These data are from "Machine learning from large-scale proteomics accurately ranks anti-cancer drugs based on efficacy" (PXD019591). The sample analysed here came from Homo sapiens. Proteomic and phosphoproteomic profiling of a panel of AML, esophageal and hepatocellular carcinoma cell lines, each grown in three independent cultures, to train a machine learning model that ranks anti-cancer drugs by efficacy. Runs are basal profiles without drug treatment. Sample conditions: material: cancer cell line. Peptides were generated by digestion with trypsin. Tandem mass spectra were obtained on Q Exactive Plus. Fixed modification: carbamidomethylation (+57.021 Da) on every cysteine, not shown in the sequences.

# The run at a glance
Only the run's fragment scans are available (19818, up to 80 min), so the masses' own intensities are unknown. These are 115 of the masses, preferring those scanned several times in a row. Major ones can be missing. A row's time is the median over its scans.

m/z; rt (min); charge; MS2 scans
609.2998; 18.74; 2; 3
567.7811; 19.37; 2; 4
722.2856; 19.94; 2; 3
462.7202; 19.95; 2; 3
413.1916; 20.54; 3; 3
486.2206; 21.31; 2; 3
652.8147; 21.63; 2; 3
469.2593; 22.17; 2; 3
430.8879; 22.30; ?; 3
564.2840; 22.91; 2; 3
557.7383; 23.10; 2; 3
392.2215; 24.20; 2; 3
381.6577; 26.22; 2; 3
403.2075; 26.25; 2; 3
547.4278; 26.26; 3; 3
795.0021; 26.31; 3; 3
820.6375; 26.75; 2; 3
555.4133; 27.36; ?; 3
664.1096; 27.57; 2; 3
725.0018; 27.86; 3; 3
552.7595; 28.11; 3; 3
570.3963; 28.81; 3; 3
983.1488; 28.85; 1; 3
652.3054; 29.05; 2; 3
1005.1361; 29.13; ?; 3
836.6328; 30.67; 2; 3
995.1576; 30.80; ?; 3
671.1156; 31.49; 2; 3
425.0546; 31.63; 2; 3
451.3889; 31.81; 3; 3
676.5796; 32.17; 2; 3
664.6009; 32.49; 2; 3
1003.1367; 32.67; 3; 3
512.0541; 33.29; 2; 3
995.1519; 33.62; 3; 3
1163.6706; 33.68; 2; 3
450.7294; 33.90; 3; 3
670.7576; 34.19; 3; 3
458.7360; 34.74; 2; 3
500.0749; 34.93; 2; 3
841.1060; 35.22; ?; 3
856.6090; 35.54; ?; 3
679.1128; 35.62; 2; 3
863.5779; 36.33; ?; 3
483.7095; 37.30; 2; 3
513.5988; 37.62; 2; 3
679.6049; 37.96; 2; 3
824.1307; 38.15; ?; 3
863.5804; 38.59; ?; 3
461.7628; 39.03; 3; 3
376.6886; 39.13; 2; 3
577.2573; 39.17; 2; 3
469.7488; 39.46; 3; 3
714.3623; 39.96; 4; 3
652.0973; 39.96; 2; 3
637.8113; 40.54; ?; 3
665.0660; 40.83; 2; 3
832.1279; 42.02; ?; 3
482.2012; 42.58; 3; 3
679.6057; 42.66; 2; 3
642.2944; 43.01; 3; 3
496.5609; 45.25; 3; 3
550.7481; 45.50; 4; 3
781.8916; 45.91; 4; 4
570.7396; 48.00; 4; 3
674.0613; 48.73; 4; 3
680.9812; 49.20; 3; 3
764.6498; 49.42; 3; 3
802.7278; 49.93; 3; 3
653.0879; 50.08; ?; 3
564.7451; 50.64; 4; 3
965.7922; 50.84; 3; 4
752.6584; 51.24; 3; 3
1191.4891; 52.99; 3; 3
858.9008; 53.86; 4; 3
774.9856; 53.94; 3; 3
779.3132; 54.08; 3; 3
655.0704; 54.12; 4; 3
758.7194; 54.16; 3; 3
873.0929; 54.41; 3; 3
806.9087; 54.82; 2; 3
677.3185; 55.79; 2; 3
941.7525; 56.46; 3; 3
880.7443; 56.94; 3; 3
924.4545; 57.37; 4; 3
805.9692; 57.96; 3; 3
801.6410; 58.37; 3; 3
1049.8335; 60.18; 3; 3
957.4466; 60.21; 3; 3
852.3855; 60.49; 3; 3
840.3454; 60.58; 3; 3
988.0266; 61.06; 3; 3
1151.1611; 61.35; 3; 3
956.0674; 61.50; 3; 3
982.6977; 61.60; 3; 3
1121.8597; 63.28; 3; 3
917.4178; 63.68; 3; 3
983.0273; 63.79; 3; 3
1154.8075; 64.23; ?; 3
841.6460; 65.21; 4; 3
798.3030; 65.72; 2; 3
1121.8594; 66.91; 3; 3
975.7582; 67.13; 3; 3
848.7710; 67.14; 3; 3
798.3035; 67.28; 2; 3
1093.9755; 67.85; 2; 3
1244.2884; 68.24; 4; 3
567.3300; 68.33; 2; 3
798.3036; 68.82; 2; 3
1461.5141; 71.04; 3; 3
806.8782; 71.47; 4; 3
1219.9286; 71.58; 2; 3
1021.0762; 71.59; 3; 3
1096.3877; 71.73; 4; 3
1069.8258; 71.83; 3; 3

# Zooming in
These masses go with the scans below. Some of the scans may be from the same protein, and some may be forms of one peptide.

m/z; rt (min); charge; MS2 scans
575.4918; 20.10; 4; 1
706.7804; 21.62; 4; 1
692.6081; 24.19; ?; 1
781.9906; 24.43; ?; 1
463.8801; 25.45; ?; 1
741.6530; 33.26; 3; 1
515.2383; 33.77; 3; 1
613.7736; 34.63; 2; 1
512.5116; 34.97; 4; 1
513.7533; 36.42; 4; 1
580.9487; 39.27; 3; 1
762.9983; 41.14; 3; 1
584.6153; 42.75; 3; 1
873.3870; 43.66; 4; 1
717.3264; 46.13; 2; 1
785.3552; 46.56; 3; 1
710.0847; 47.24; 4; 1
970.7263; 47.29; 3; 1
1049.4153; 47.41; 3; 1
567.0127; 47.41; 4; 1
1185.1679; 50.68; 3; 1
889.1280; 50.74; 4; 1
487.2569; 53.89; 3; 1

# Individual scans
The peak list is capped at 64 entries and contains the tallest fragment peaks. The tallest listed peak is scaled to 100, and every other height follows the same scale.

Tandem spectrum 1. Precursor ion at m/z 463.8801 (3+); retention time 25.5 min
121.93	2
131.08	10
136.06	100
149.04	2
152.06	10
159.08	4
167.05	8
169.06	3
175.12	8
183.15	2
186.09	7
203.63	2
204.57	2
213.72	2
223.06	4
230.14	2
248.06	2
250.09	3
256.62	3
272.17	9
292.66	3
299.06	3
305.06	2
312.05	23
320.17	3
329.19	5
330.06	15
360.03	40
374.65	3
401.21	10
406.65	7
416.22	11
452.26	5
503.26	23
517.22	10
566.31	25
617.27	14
Labelled peaks: 175.12 y1, 272.17 y2, 329.19 y3, 416.22 y4, 503.26 y5, 305.06 b2, 517.22 b4, 320.17 b3-98
Putative peptide: HS[Phospho]LVGQGQSSGPR [near certain, 99%]
From: Filaggrin (FLG, P20930), a common contaminant

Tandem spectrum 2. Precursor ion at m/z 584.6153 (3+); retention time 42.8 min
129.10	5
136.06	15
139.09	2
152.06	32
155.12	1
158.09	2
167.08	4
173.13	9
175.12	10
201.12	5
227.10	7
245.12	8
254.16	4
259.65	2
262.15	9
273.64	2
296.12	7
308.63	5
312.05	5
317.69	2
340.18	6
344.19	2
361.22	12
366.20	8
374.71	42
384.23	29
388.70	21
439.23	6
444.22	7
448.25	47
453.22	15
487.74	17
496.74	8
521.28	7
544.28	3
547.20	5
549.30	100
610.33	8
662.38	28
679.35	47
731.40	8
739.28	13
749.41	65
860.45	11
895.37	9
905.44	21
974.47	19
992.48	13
Labelled peaks: 175.12 y1, 262.15 y2, 361.22 y3, 448.25 y4, 549.30 y5, 662.38 y6, 749.41 y7, 384.23 b4, 610.33 b6, 158.09 y1-17, 245.12 y2-17, 344.19 y3-17, 731.40 y7-18, 366.20 y7-18(2+), 860.45 y8-18, 679.35 b7-98, 340.18 b7-98(2+), 388.70 b8-98(2+), 905.44 b9-98, 453.22 b9-98(2+), 992.48 b10-98, 496.74 b10-98(2+), 173.13 int SL-28, 201.12 int SL, 227.10 int PE, 254.16 int RP
Putative peptide: GGLRPES[Phospho]PESLTSVSR [near certain, 99%]
From: Coiled-coil domain-containing protein 86 (CCDC86, Q9H6F5)

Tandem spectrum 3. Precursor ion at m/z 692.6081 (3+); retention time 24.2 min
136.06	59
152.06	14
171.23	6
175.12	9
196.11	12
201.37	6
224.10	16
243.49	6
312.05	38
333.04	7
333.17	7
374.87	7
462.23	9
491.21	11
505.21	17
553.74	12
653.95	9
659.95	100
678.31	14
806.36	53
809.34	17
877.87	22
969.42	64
Labelled peaks: 175.12 y1, 462.23 y4, 678.31 y6, 806.36 y7, 969.42 y8, 553.74 y9(2+), 809.34 y14(2+), 877.87 y15(2+), 224.10 b3-98, 505.21 b10-98(2+), 659.95 precursor-98(3+)
Putative peptide: GS[Phospho]PHSSSSYHYQSEGTER [very likely, 90%]
From: Filaggrin (FLG, P20930), a common contaminant

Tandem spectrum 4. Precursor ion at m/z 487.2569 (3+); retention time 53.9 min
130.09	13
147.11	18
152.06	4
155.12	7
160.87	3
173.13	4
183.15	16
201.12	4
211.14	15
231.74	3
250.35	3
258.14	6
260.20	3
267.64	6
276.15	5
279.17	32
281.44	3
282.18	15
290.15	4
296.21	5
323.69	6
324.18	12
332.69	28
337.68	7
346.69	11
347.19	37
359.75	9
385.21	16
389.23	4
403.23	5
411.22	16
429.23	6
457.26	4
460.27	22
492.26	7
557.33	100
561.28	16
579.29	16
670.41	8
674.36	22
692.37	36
Labelled peaks: 147.11 y1, 276.15 y2, 347.19 y3, 460.27 y4, 557.33 y5, 279.17 y5(2+), 670.41 y6, 201.12 b2, 130.09 y1-17, 258.14 y2-18, 492.26 b5-98, 579.29 b6-98, 290.15 b6-98(2+), 692.37 b7-98, 346.69 b7-98(2+), 403.23 b8-98(2+), 173.13 a2, 183.15 int LP-28, 211.14 int LP, 282.18 int PLA, 411.22 int PLAE
Putative peptide: SLT[Phospho]AHSLLPLAEK [toss-up, 45%] / SLTAHS[Phospho]LLPLAEK [long shot, 30%] / S[Phospho]LTAHSLLPLAEK [long shot, 25%]
These differ only in where the modification sits.
From: Ras GTPase-activating-like protein IQGAP3 (IQGAP3, Q86VI3)

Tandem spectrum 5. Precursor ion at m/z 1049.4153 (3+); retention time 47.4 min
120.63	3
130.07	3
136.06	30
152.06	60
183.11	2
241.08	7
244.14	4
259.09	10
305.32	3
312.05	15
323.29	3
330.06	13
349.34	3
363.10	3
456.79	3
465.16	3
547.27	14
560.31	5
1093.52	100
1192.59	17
Labelled peaks: 560.31 y4, 1093.52 y9, 547.27 y9(2+), 1192.59 y10, 244.14 b2, 241.08 int EE-18, 259.09 int EE
Putative peptide: RSS[Phospho]TS[Phospho]GDTEEEEEEEVVPFSSDEQKR [long shot, 15%] / RSS[Phospho]TSGDT[Phospho]EEEEEEEVVPFSSDEQKR [long shot, 10%] / RSS[Phospho]T[Phospho]SGDTEEEEEEEVVPFSSDEQKR [long shot, 10%] / RSST[Phospho]S[Phospho]GDTEEEEEEEVVPFSSDEQKR [long shot, 5%]
These differ only in where the modification sits.
From: Zinc finger protein 185 (ZNF185, O15231), if the peptide is right

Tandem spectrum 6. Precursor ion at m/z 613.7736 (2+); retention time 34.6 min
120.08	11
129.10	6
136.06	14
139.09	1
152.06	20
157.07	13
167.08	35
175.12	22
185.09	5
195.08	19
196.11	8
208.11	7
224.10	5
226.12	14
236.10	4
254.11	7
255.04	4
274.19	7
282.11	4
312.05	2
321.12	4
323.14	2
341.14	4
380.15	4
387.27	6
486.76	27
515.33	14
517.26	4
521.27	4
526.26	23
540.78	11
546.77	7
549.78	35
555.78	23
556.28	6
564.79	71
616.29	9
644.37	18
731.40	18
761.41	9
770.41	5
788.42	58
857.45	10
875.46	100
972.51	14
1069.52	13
Labelled peaks: 175.12 y1, 274.19 y2, 387.27 y3, 515.33 y4, 644.37 y5, 731.40 y6, 788.42 y7, 875.46 y8, 972.51 y9, 486.76 y9(2+), 255.04 b2, 770.41 y7-18, 857.45 y8-18, 521.27 y10-98(2+), 254.11 b3-98, 341.14 b4-98, 564.79 precursor-98(2+), 167.08 int PS-18, 185.09 int PS
Putative peptide: SS[Phospho]PSGSEQLVR [near certain, 98%]
From: Zinc finger protein 185 (ZNF185, O15231)

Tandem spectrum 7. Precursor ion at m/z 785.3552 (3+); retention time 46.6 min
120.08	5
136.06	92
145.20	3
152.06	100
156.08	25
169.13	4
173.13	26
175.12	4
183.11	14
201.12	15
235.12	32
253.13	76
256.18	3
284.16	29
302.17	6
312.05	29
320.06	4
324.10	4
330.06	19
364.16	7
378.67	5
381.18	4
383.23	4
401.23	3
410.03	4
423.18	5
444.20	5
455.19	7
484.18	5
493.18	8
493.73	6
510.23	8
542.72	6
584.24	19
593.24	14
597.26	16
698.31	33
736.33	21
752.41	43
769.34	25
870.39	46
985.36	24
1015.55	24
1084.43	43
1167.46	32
Labelled peaks: 156.08 y1, 253.13 y2, 381.18 y3, 510.23 y4, 597.26 y5, 698.31 y6, 769.34 y7, 870.39 y8, 256.18 b2, 423.18 b3, 985.36 b8, 493.18 b8(2+), 1084.43 b9, 542.72 b9(2+), 593.24 b10(2+), 235.12 y2-18, 364.16 y3-17, 120.08 b2-17(2+), 378.67 b7-98(2+), 444.20 b8-98(2+), 484.18 b8-18(2+), 493.73 b9-98(2+), 1167.46 b10-18, 584.24 b10-18(2+), 173.13 int VT-28, 183.11 int VT-18, 201.12 int VT, 284.16 int TVT-18, 302.17 int TVT, 324.10 int RS[Phospho]
Putative peptide: VRS[Phospho]PSSCMVTVTVTATSEQPH [very likely, 85%] / VRSPSS[Phospho]CMVTVTVTATSEQPH [long shot, 5%] / VRSPS[Phospho]SCMVTVTVTATSEQPH [long shot, 5%]
These differ only in where the modification sits.
From: Zinc finger protein 185 (ZNF185, O15231)

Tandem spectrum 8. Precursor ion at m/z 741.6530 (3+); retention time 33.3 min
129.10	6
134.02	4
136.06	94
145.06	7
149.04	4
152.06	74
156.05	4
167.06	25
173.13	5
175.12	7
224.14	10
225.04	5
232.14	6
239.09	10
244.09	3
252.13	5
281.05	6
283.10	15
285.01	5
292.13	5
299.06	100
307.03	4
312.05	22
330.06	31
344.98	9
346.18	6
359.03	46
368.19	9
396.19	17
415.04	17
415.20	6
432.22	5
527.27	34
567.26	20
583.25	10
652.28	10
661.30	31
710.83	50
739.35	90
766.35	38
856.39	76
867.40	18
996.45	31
Labelled peaks: 175.12 y1, 232.14 y2, 527.27 y5, 739.35 y7, 867.40 y8, 996.45 y9, 567.26 y10(2+), 661.30 y12(2+), 710.83 y13(2+), 856.39 y15(2+), 145.06 b2, 766.35 y14-17(2+), 292.13 int YQ
Putative peptide: SGS[Phospho]SLYQVSTHEQPDSAHGR [toss-up, 40%] / SGSS[Phospho]LYQVSTHEQPDSAHGR [long shot, 35%] / S[Phospho]GSSLYQVSTHEQPDSAHGR [long shot, 20%]
These differ only in where the modification sits.
From: Filaggrin (FLG, P20930), a common contaminant

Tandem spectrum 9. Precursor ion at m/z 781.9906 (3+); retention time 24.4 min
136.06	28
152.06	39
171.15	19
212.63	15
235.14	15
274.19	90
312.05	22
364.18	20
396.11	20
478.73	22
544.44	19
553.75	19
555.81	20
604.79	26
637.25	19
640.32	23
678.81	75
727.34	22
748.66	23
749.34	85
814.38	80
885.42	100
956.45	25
Labelled peaks: 640.32 y5, 727.34 y6, 364.18 y6(2+), 814.38 y7, 885.42 y8, 956.45 y9, 478.73 y9(2+), 749.34 precursor-98(3+)
Putative peptide: [Gln->pyro-Glu]-QSGT[Phospho]PHAETSSGGQAASSHEQAR [long shot, 20%] / [Gln->pyro-Glu]-QSGTPHAETSS[Phospho]GGQAASSHEQAR [long shot, 15%] / [Gln->pyro-Glu]-QSGTPHAETS[Phospho]SGGQAASSHEQAR [long shot, 10%] / [Gln->pyro-Glu]-QSGTPHAET[Phospho]SSGGQAASSHEQAR [long shot, 5%]
These differ only in where the modification sits.
From: Filaggrin (FLG, P20930), a common contaminant, if the peptide is right

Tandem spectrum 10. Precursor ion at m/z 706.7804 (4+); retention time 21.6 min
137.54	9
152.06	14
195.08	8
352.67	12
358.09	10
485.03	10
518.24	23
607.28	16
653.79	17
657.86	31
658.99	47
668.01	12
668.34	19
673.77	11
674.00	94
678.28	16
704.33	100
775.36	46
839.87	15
Labelled peaks: 607.28 y7, 704.33 y8, 352.67 y8(2+), 518.24 y11(2+), 775.36 y16(2+), 839.87 y17(2+)
Putative peptide: DS[Phospho]SRHS[Phospho]TSQEGQDTIHGHPGSSSGGR [long shot, 5%] / DSS[Phospho]RHS[Phospho]TSQEGQDTIHGHPGSSSGGR [long shot, 5%] / DS[Phospho]S[Phospho]RHSTSQEGQDTIHGHPGSSSGGR [long shot, 5%] / DSSRHS[Phospho]TS[Phospho]QEGQDTIHGHPGSSSGGR [long shot, 5%]
These differ only in where the modification sits.
From: Filaggrin (FLG, P20930), a common contaminant, if the peptide is right

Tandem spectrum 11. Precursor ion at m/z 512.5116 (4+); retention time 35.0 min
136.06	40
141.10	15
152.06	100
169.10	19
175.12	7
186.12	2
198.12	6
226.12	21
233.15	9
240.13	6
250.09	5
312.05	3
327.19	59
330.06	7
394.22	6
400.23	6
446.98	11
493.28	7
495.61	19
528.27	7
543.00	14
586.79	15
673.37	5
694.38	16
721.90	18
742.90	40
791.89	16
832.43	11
Labelled peaks: 175.12 y1, 400.23 y3, 327.19 y5(2+), 791.89 y13(2+), 528.27 y13(3+), 169.10 b2, 240.13 b3, 694.38 y12-98(2+), 742.90 y13-98(2+), 141.10 a2
Putative peptide: APAPQPPSLPDRS[Phospho]PRPQR [likely, 75%] / APAPQPPS[Phospho]LPDRSPRPQR [long shot, 10%]
These differ only in where the modification sits.
From: Isoform 2 of Synaptopodin (SYNPO, Q8N3V7-2) (or a close relative)

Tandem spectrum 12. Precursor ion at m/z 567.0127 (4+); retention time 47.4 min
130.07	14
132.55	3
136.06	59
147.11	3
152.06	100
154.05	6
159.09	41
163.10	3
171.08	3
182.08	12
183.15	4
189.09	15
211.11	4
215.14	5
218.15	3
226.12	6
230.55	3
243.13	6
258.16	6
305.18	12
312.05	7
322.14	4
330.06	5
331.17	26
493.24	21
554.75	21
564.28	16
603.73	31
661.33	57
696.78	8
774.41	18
Labelled peaks: 147.11 y1, 218.15 y2, 305.18 y3, 493.24 y5, 564.28 y6, 661.33 y7, 331.17 y7(2+), 774.41 y8, 603.73 b11(2+), 696.78 b12(2+), 554.75 b11-98(2+), 189.09 a2, 226.12 int PAG, 159.09 W immonium
Putative peptide: SESHHGGS[Phospho]PIHWVLPAGMSAK [toss-up, 60%] / S[Phospho]ESHHGGSPIHWVLPAGMSAK [long shot, 20%] / SES[Phospho]HHGGSPIHWVLPAGMSAK [long shot, 10%]
These differ only in where the modification sits.
From: YTH domain-containing protein 1 (YTHDC1, Q96MU7)

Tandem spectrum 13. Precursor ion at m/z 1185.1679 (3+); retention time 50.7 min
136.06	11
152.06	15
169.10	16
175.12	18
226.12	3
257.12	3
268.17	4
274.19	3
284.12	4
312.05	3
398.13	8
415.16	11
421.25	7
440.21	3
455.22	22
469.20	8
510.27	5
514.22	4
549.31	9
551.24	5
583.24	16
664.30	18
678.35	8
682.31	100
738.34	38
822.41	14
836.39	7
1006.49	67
Labelled peaks: 175.12 y1, 274.19 y2, 421.25 y3, 549.31 y4, 678.35 y5, 822.41 y7, 455.22 y8(2+), 1006.49 y9, 415.16 b5, 583.24 b7, 682.31 b8, 836.39 y15-98(2+), 398.13 b5-17, 664.30 b8-18, 169.10 int PA, 226.12 int QP, 257.12 int QQ, 268.17 int PAV, 284.12 int DPA
Putative peptide: GGQGDPAVPTQQPADPST[Phospho]PEQQNS[Phospho]PSGSEQFVR [toss-up, 45%] / GGQGDPAVPTQQPADPS[Phospho]TPEQQNS[Phospho]PSGSEQFVR [long shot, 25%] / GGQGDPAVPT[Phospho]QQPADPSTPEQQNS[Phospho]PSGSEQFVR [long shot, 20%]
These differ only in where the modification sits.
From: Zinc finger protein 185 (ZNF185, O15231)

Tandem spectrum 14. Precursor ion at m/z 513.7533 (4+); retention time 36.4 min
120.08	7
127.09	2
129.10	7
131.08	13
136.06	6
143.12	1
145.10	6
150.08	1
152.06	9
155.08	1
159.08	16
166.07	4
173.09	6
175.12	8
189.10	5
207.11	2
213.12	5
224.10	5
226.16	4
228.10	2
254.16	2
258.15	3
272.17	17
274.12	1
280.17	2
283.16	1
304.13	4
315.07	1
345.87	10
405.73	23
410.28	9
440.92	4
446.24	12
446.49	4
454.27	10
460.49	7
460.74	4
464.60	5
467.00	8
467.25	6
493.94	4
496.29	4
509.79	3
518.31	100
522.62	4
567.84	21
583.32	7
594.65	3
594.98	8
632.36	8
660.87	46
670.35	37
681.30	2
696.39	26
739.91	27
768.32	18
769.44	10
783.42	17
Labelled peaks: 175.12 y1, 405.73 y7(2+), 518.31 y9(2+), 345.87 y9(3+), 567.84 y10(2+), 632.36 y11(2+), 660.87 y12(2+), 440.92 y12(3+), 696.39 y13(2+), 464.60 y13(3+), 739.91 y14(2+), 783.42 y15(2+), 522.62 y15(3+), 173.09 b2, 509.79 y9-17(2+), 155.08 b2-18, 145.10 a2, 131.08 int SA-28, 159.08 int SA, 226.16 int PK, 254.16 int PR, 315.07 int S[Phospho]F, 120.08 F immonium
Putative peptide: ATS[Phospho]FSSAGEVPKPRPPSTR [very likely, 85%] / AT[Phospho]SFSSAGEVPKPRPPSTR [long shot, 10%]
These differ only in where the modification sits.
From: Zinc finger protein 185 (ZNF185, O15231)

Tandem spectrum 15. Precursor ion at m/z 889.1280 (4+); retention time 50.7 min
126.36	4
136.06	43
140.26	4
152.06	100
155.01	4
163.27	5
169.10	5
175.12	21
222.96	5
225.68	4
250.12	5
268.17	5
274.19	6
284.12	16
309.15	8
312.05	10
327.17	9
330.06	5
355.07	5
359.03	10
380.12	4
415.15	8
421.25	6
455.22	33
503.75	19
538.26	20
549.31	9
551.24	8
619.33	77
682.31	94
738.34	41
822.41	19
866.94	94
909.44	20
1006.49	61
Labelled peaks: 175.12 y1, 274.19 y2, 421.25 y3, 549.31 y4, 822.41 y7, 909.44 y8, 455.22 y8(2+), 1006.49 y9, 503.75 y9(2+), 415.15 b5, 682.31 b8, 538.26 y10-98(2+), 169.10 int PA, 268.17 int PAV, 284.12 int DPA, 309.15 int PTQ-18, 327.17 int PTQ
Putative peptide: GGQGDPAVPTQQPADPST[Phospho]PEQQNS[Phospho]PSGSEQFVR [toss-up, 50%] / GGQGDPAVPTQQPADPS[Phospho]TPEQQNS[Phospho]PSGSEQFVR [long shot, 25%] / GGQGDPAVPT[Phospho]QQPADPSTPEQQNS[Phospho]PSGSEQFVR [long shot, 10%]
These differ only in where the modification sits.
From: Zinc finger protein 185 (ZNF185, O15231)

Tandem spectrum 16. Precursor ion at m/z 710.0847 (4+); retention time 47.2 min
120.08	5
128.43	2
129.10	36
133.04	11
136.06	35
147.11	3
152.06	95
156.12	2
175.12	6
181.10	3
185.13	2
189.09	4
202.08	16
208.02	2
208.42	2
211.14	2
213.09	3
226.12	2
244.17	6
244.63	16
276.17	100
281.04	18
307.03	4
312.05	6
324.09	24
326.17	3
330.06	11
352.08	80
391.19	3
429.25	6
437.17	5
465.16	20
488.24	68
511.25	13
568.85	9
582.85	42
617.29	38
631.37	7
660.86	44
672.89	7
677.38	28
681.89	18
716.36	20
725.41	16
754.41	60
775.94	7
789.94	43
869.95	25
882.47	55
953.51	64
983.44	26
Labelled peaks: 175.12 y1, 276.17 y2, 391.19 y3, 488.24 y4, 244.63 y4(2+), 617.29 y5, 716.36 y6, 582.85 b11(2+), 631.37 b12(2+), 681.89 b13(2+), 725.41 b14(2+), 789.94 b15(2+), 869.95 b16(2+), 672.89 b13-18(2+), 326.17 int VEP, 120.08 F immonium, 133.04 C(cam) immonium
Putative peptide: KLGPGRPLPTFPTSECTS[Phospho]DVEPDTR [likely, 80%] / KLGPGRPLPTFPTSECT[Phospho]SDVEPDTR [long shot, 20%]
These differ only in where the modification sits.
From: ATP-dependent RNA helicase DDX54 (DDX54, Q8TDD1)

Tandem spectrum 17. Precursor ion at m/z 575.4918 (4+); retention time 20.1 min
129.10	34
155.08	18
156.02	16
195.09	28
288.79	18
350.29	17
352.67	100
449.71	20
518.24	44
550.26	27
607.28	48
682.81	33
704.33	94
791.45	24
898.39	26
Labelled peaks: 550.26 y6, 607.28 y7, 704.33 y8, 352.67 y8(2+), 449.71 y10(2+), 518.24 y11(2+), 682.81 y14(2+), 155.08 int PG, 195.09 int HG
Putative peptide: HS[Phospho]TSQEGQDTIHGHPGSSSGGR [likely, 65%] / HSTS[Phospho]QEGQDTIHGHPGSSSGGR [long shot, 15%] / HST[Phospho]SQEGQDTIHGHPGSSSGGR [long shot, 10%]
These differ only in where the modification sits.
From: Filaggrin (FLG, P20930), a common contaminant

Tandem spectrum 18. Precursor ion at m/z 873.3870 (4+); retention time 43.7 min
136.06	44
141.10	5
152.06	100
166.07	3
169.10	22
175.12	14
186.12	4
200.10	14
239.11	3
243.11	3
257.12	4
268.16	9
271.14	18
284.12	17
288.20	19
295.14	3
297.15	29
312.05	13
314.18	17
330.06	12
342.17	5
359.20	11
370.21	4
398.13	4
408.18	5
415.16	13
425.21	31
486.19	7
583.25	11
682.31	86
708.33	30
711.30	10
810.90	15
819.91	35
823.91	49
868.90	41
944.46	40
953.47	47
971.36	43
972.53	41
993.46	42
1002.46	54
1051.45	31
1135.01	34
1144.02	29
Labelled peaks: 175.12 y1, 868.90 y15(2+), 1051.45 y18(2+), 243.11 b3, 415.16 b5, 583.25 b7, 682.31 b8, 819.91 y15-98(2+), 1002.46 y18-98(2+), 1144.02 y21-98(2+), 398.13 b5-17, 268.16 int PAV, 284.12 int DPA, 297.15 int PAQ, 425.21 int PAQQ
Putative peptide: GGQGDPAVPAQQPADPST[Phospho]PERQSS[Phospho]PSGSEQLVR [toss-up, 50%] / GGQGDPAVPAQQPADPS[Phospho]TPERQSS[Phospho]PSGSEQLVR [long shot, 20%] / GGQGDPAVPAQQPADPST[Phospho]PERQS[Phospho]SPSGSEQLVR [long shot, 10%]
These differ only in where the modification sits.
From: Zinc finger protein 185 (ZNF185, O15231), if the peptide is right

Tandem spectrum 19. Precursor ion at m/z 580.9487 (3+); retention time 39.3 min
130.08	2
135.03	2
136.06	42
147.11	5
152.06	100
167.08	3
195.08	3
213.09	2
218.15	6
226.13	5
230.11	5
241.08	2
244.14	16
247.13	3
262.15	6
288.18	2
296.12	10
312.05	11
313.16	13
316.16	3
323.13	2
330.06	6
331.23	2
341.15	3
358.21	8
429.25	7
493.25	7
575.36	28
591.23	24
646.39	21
Labelled peaks: 147.11 y1, 218.15 y2, 331.23 y3, 575.36 y5, 288.18 y5(2+), 646.39 y6, 244.14 b2, 130.08 y1-17, 429.25 y8-18(2+), 226.13 b2-18, 313.16 b3-98, 591.23 b5-18, 296.12 b5-18(2+), 230.11 int TQ, 316.16 int APF, 358.21 int PFI
Putative peptide: RSS[Phospho]PTQETQAPFIAK [likely, 75%] / RS[Phospho]SPTQETQAPFIAK [long shot, 15%] / RSSPTQET[Phospho]QAPFIAK [long shot, 5%]
These differ only in where the modification sits.
From: a variant or close relative of Zinc finger protein 185 (ZNF185, O15231)

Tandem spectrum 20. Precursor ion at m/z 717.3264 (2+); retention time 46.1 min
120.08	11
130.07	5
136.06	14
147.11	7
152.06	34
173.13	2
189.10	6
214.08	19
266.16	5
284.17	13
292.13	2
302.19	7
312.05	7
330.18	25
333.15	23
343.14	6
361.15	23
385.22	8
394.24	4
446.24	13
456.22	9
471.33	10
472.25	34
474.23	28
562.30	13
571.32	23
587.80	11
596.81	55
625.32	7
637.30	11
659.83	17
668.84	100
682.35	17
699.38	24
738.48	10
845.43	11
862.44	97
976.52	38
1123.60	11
Labelled peaks: 147.11 y1, 284.17 y2, 385.22 y3, 472.25 y4, 571.32 y5, 699.38 y6, 862.44 y7, 266.16 y2-18, 682.35 y6-17, 214.08 b3-98, 361.15 b4-98, 474.23 b5-98, 637.30 b6-98, 292.13 int YQ, 120.08 F immonium
Putative peptide: SGS[Phospho]FLYQVSTHK [very likely, 85%] / S[Phospho]GSFLYQVSTHK [long shot, 15%]
These differ only in where the modification sits.
From: Filaggrin (FLG, P20930), a common contaminant

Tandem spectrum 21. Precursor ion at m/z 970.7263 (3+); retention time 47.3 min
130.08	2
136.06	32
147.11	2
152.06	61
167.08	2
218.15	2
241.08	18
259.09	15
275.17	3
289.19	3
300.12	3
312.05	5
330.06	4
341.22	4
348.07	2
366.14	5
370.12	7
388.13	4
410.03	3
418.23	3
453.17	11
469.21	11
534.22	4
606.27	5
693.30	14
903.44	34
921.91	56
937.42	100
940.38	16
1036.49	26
Labelled peaks: 147.11 y1, 275.17 y2, 606.27 y5, 693.30 y6, 937.42 y8, 469.21 y8(2+), 1036.49 y9, 300.12 b5(2+), 130.08 y1-17, 388.13 int EEE, 534.22 int PFSSD
Putative peptide: RSS[Phospho]TSGDTEEEEEEEVVPFSSDEQK [long shot, 20%] / RS[Phospho]STSGDTEEEEEEEVVPFSSDEQK [long shot, 20%] / RSSTS[Phospho]GDTEEEEEEEVVPFSSDEQK [long shot, 20%] / RSSTSGDT[Phospho]EEEEEEEVVPFSSDEQK [long shot, 15%]
These differ only in where the modification sits.
From: Zinc finger protein 185 (ZNF185, O15231), if the peptide is right

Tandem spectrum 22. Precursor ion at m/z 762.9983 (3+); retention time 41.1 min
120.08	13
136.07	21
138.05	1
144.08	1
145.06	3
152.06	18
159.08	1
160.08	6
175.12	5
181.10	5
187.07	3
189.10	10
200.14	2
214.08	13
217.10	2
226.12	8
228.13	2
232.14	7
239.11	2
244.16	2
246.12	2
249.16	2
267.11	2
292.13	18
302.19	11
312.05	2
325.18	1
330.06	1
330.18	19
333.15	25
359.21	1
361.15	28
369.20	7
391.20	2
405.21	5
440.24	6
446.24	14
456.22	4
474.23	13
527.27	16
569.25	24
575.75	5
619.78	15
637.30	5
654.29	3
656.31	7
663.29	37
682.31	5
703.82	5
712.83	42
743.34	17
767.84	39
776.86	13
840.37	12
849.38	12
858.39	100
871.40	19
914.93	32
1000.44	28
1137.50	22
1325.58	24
Labelled peaks: 175.12 y1, 232.14 y2, 369.20 y3, 440.24 y4, 527.27 y5, 656.31 y6, 743.34 y7, 871.40 y8, 1000.44 y9, 1137.50 y10, 569.25 y10(2+), 619.78 y11(2+), 1325.58 y12, 663.29 y12(2+), 712.83 y13(2+), 776.86 y14(2+), 858.39 y15(2+), 914.93 y16(2+), 145.06 b2, 654.29 y12-18(2+), 703.82 y13-18(2+), 849.38 y15-18(2+), 214.08 b3-98, 361.15 b4-98, 474.23 b5-98, 637.30 b6-98, 159.08 int SA, 200.14 int QV-28, 228.13 int QV, 239.11 int TH, 267.11 int HE, 292.13 int YQ, 391.20 int YQV, 405.21 int IYQ, 120.08 F immonium
Putative peptide: SGS[Phospho]FIYQVSTHEQSESAHGR [toss-up, 45%] / SGS[Phospho]FLYQVSTHEQSESAHGR [toss-up, 45%]
Mass alone cannot separate the I and L versions.
From: Filaggrin (FLG, P20930), a common contaminant

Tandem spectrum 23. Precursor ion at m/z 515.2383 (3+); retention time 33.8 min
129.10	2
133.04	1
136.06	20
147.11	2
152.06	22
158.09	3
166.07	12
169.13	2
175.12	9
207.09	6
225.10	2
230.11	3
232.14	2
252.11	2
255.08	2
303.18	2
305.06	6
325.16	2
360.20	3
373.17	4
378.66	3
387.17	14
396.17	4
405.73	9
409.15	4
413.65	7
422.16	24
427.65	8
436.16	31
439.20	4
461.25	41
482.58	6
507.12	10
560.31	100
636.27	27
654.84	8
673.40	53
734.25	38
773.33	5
Labelled peaks: 175.12 y1, 232.14 y2, 360.20 y3, 461.25 y4, 560.31 y5, 673.40 y6, 405.73 y7(2+), 305.06 b2, 507.12 b4, 734.25 b6, 436.16 b7(2+), 158.09 y1-17, 654.84 y12-98(2+), 207.09 b2-98, 409.15 b4-98, 636.27 b6-98, 773.33 b7-98, 387.17 b7-98(2+), 427.65 b7-17(2+), 482.58 precursor-98(3+), 230.11 int TQ, 252.11 int NH
Putative peptide: HS[Phospho]SDINHLVTQGR [likely, 75%] / HSS[Phospho]DINHLVTQGR [long shot, 25%]
These differ only in where the modification sits.
From: Formin-binding protein 1-like (FNBP1L, Q5T0N5)

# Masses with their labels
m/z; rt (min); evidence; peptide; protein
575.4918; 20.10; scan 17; HS[Phospho]TSQEGQDTIHGHPGSSSGGR (site uncertain); FLG, a contaminant
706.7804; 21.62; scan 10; DS[Phospho]SRHS[Phospho]TSQEGQDTIHGHPGSSSGGR (only a guess); FLG, a contaminant, if the peptide is right
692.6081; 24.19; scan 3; GS[Phospho]PHSSSSYHYQSEGTER; FLG, a contaminant
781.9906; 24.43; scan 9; [Gln->pyro-Glu]-QSGT[Phospho]PHAETSSGGQAASSHEQAR (only a guess); FLG, a contaminant, if the peptide is right
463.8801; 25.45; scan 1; HS[Phospho]LVGQGQSSGPR; FLG, a contaminant
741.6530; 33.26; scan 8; SGS[Phospho]SLYQVSTHEQPDSAHGR (site uncertain); FLG, a contaminant
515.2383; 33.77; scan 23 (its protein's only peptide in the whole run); HS[Phospho]SDINHLVTQGR (site uncertain); FNBP1L (rests on one peptide)
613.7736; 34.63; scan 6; SS[Phospho]PSGSEQLVR; ZNF185
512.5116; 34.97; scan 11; APAPQPPSLPDRS[Phospho]PRPQR (site uncertain); SYNPO (or a close relative)
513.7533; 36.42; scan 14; ATS[Phospho]FSSAGEVPKPRPPSTR (site uncertain); ZNF185
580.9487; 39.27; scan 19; RSS[Phospho]PTQETQAPFIAK (site uncertain); a variant or close relative of ZNF185
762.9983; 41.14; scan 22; SGS[Phospho]FIYQVSTHEQSESAHGR (I or L uncertain); FLG, a contaminant
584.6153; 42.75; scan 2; GGLRPES[Phospho]PESLTSVSR; CCDC86
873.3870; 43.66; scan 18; GGQGDPAVPAQQPADPST[Phospho]PERQSS[Phospho]PSGSEQLVR (uncertain); ZNF185, if the peptide is right
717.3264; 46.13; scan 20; SGS[Phospho]FLYQVSTHK (site uncertain); FLG, a contaminant
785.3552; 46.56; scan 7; VRS[Phospho]PSSCMVTVTVTATSEQPH (site uncertain); ZNF185
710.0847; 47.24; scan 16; KLGPGRPLPTFPTSECTS[Phospho]DVEPDTR (site uncertain); DDX54
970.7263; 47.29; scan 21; RSS[Phospho]TSGDTEEEEEEEVVPFSSDEQK (only a guess); ZNF185, if the peptide is right
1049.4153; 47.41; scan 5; RSS[Phospho]TS[Phospho]GDTEEEEEEEVVPFSSDEQKR (only a guess); ZNF185, if the peptide is right
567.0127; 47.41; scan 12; SESHHGGS[Phospho]PIHWVLPAGMSAK (site uncertain); YTHDC1
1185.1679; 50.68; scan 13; GGQGDPAVPTQQPADPST[Phospho]PEQQNS[Phospho]PSGSEQFVR (site uncertain); ZNF185
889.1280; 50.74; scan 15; GGQGDPAVPTQQPADPST[Phospho]PEQQNS[Phospho]PSGSEQFVR (site uncertain); ZNF185
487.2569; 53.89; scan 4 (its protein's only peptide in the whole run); SLT[Phospho]AHSLLPLAEK (site uncertain); IQGAP3 (rests on one peptide)

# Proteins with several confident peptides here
- Scans 1, 3, 8, 17, 20 and 22: 6 peptides of Filaggrin (FLG, P20930), a common contaminant. These scans cover residues 465-484, 790-801, 1114-1133, 2222-2234, 2452-2473 and 3948-3965 of its 4061 residues. Scans 9 and 10 may belong here too.
- Scans 6, 7, 13, 14, 15 and 19: 5 peptides of Zinc finger protein 185 (ZNF185, O15231) or of its close relatives. Scans 5, 18 and 21 may belong here too.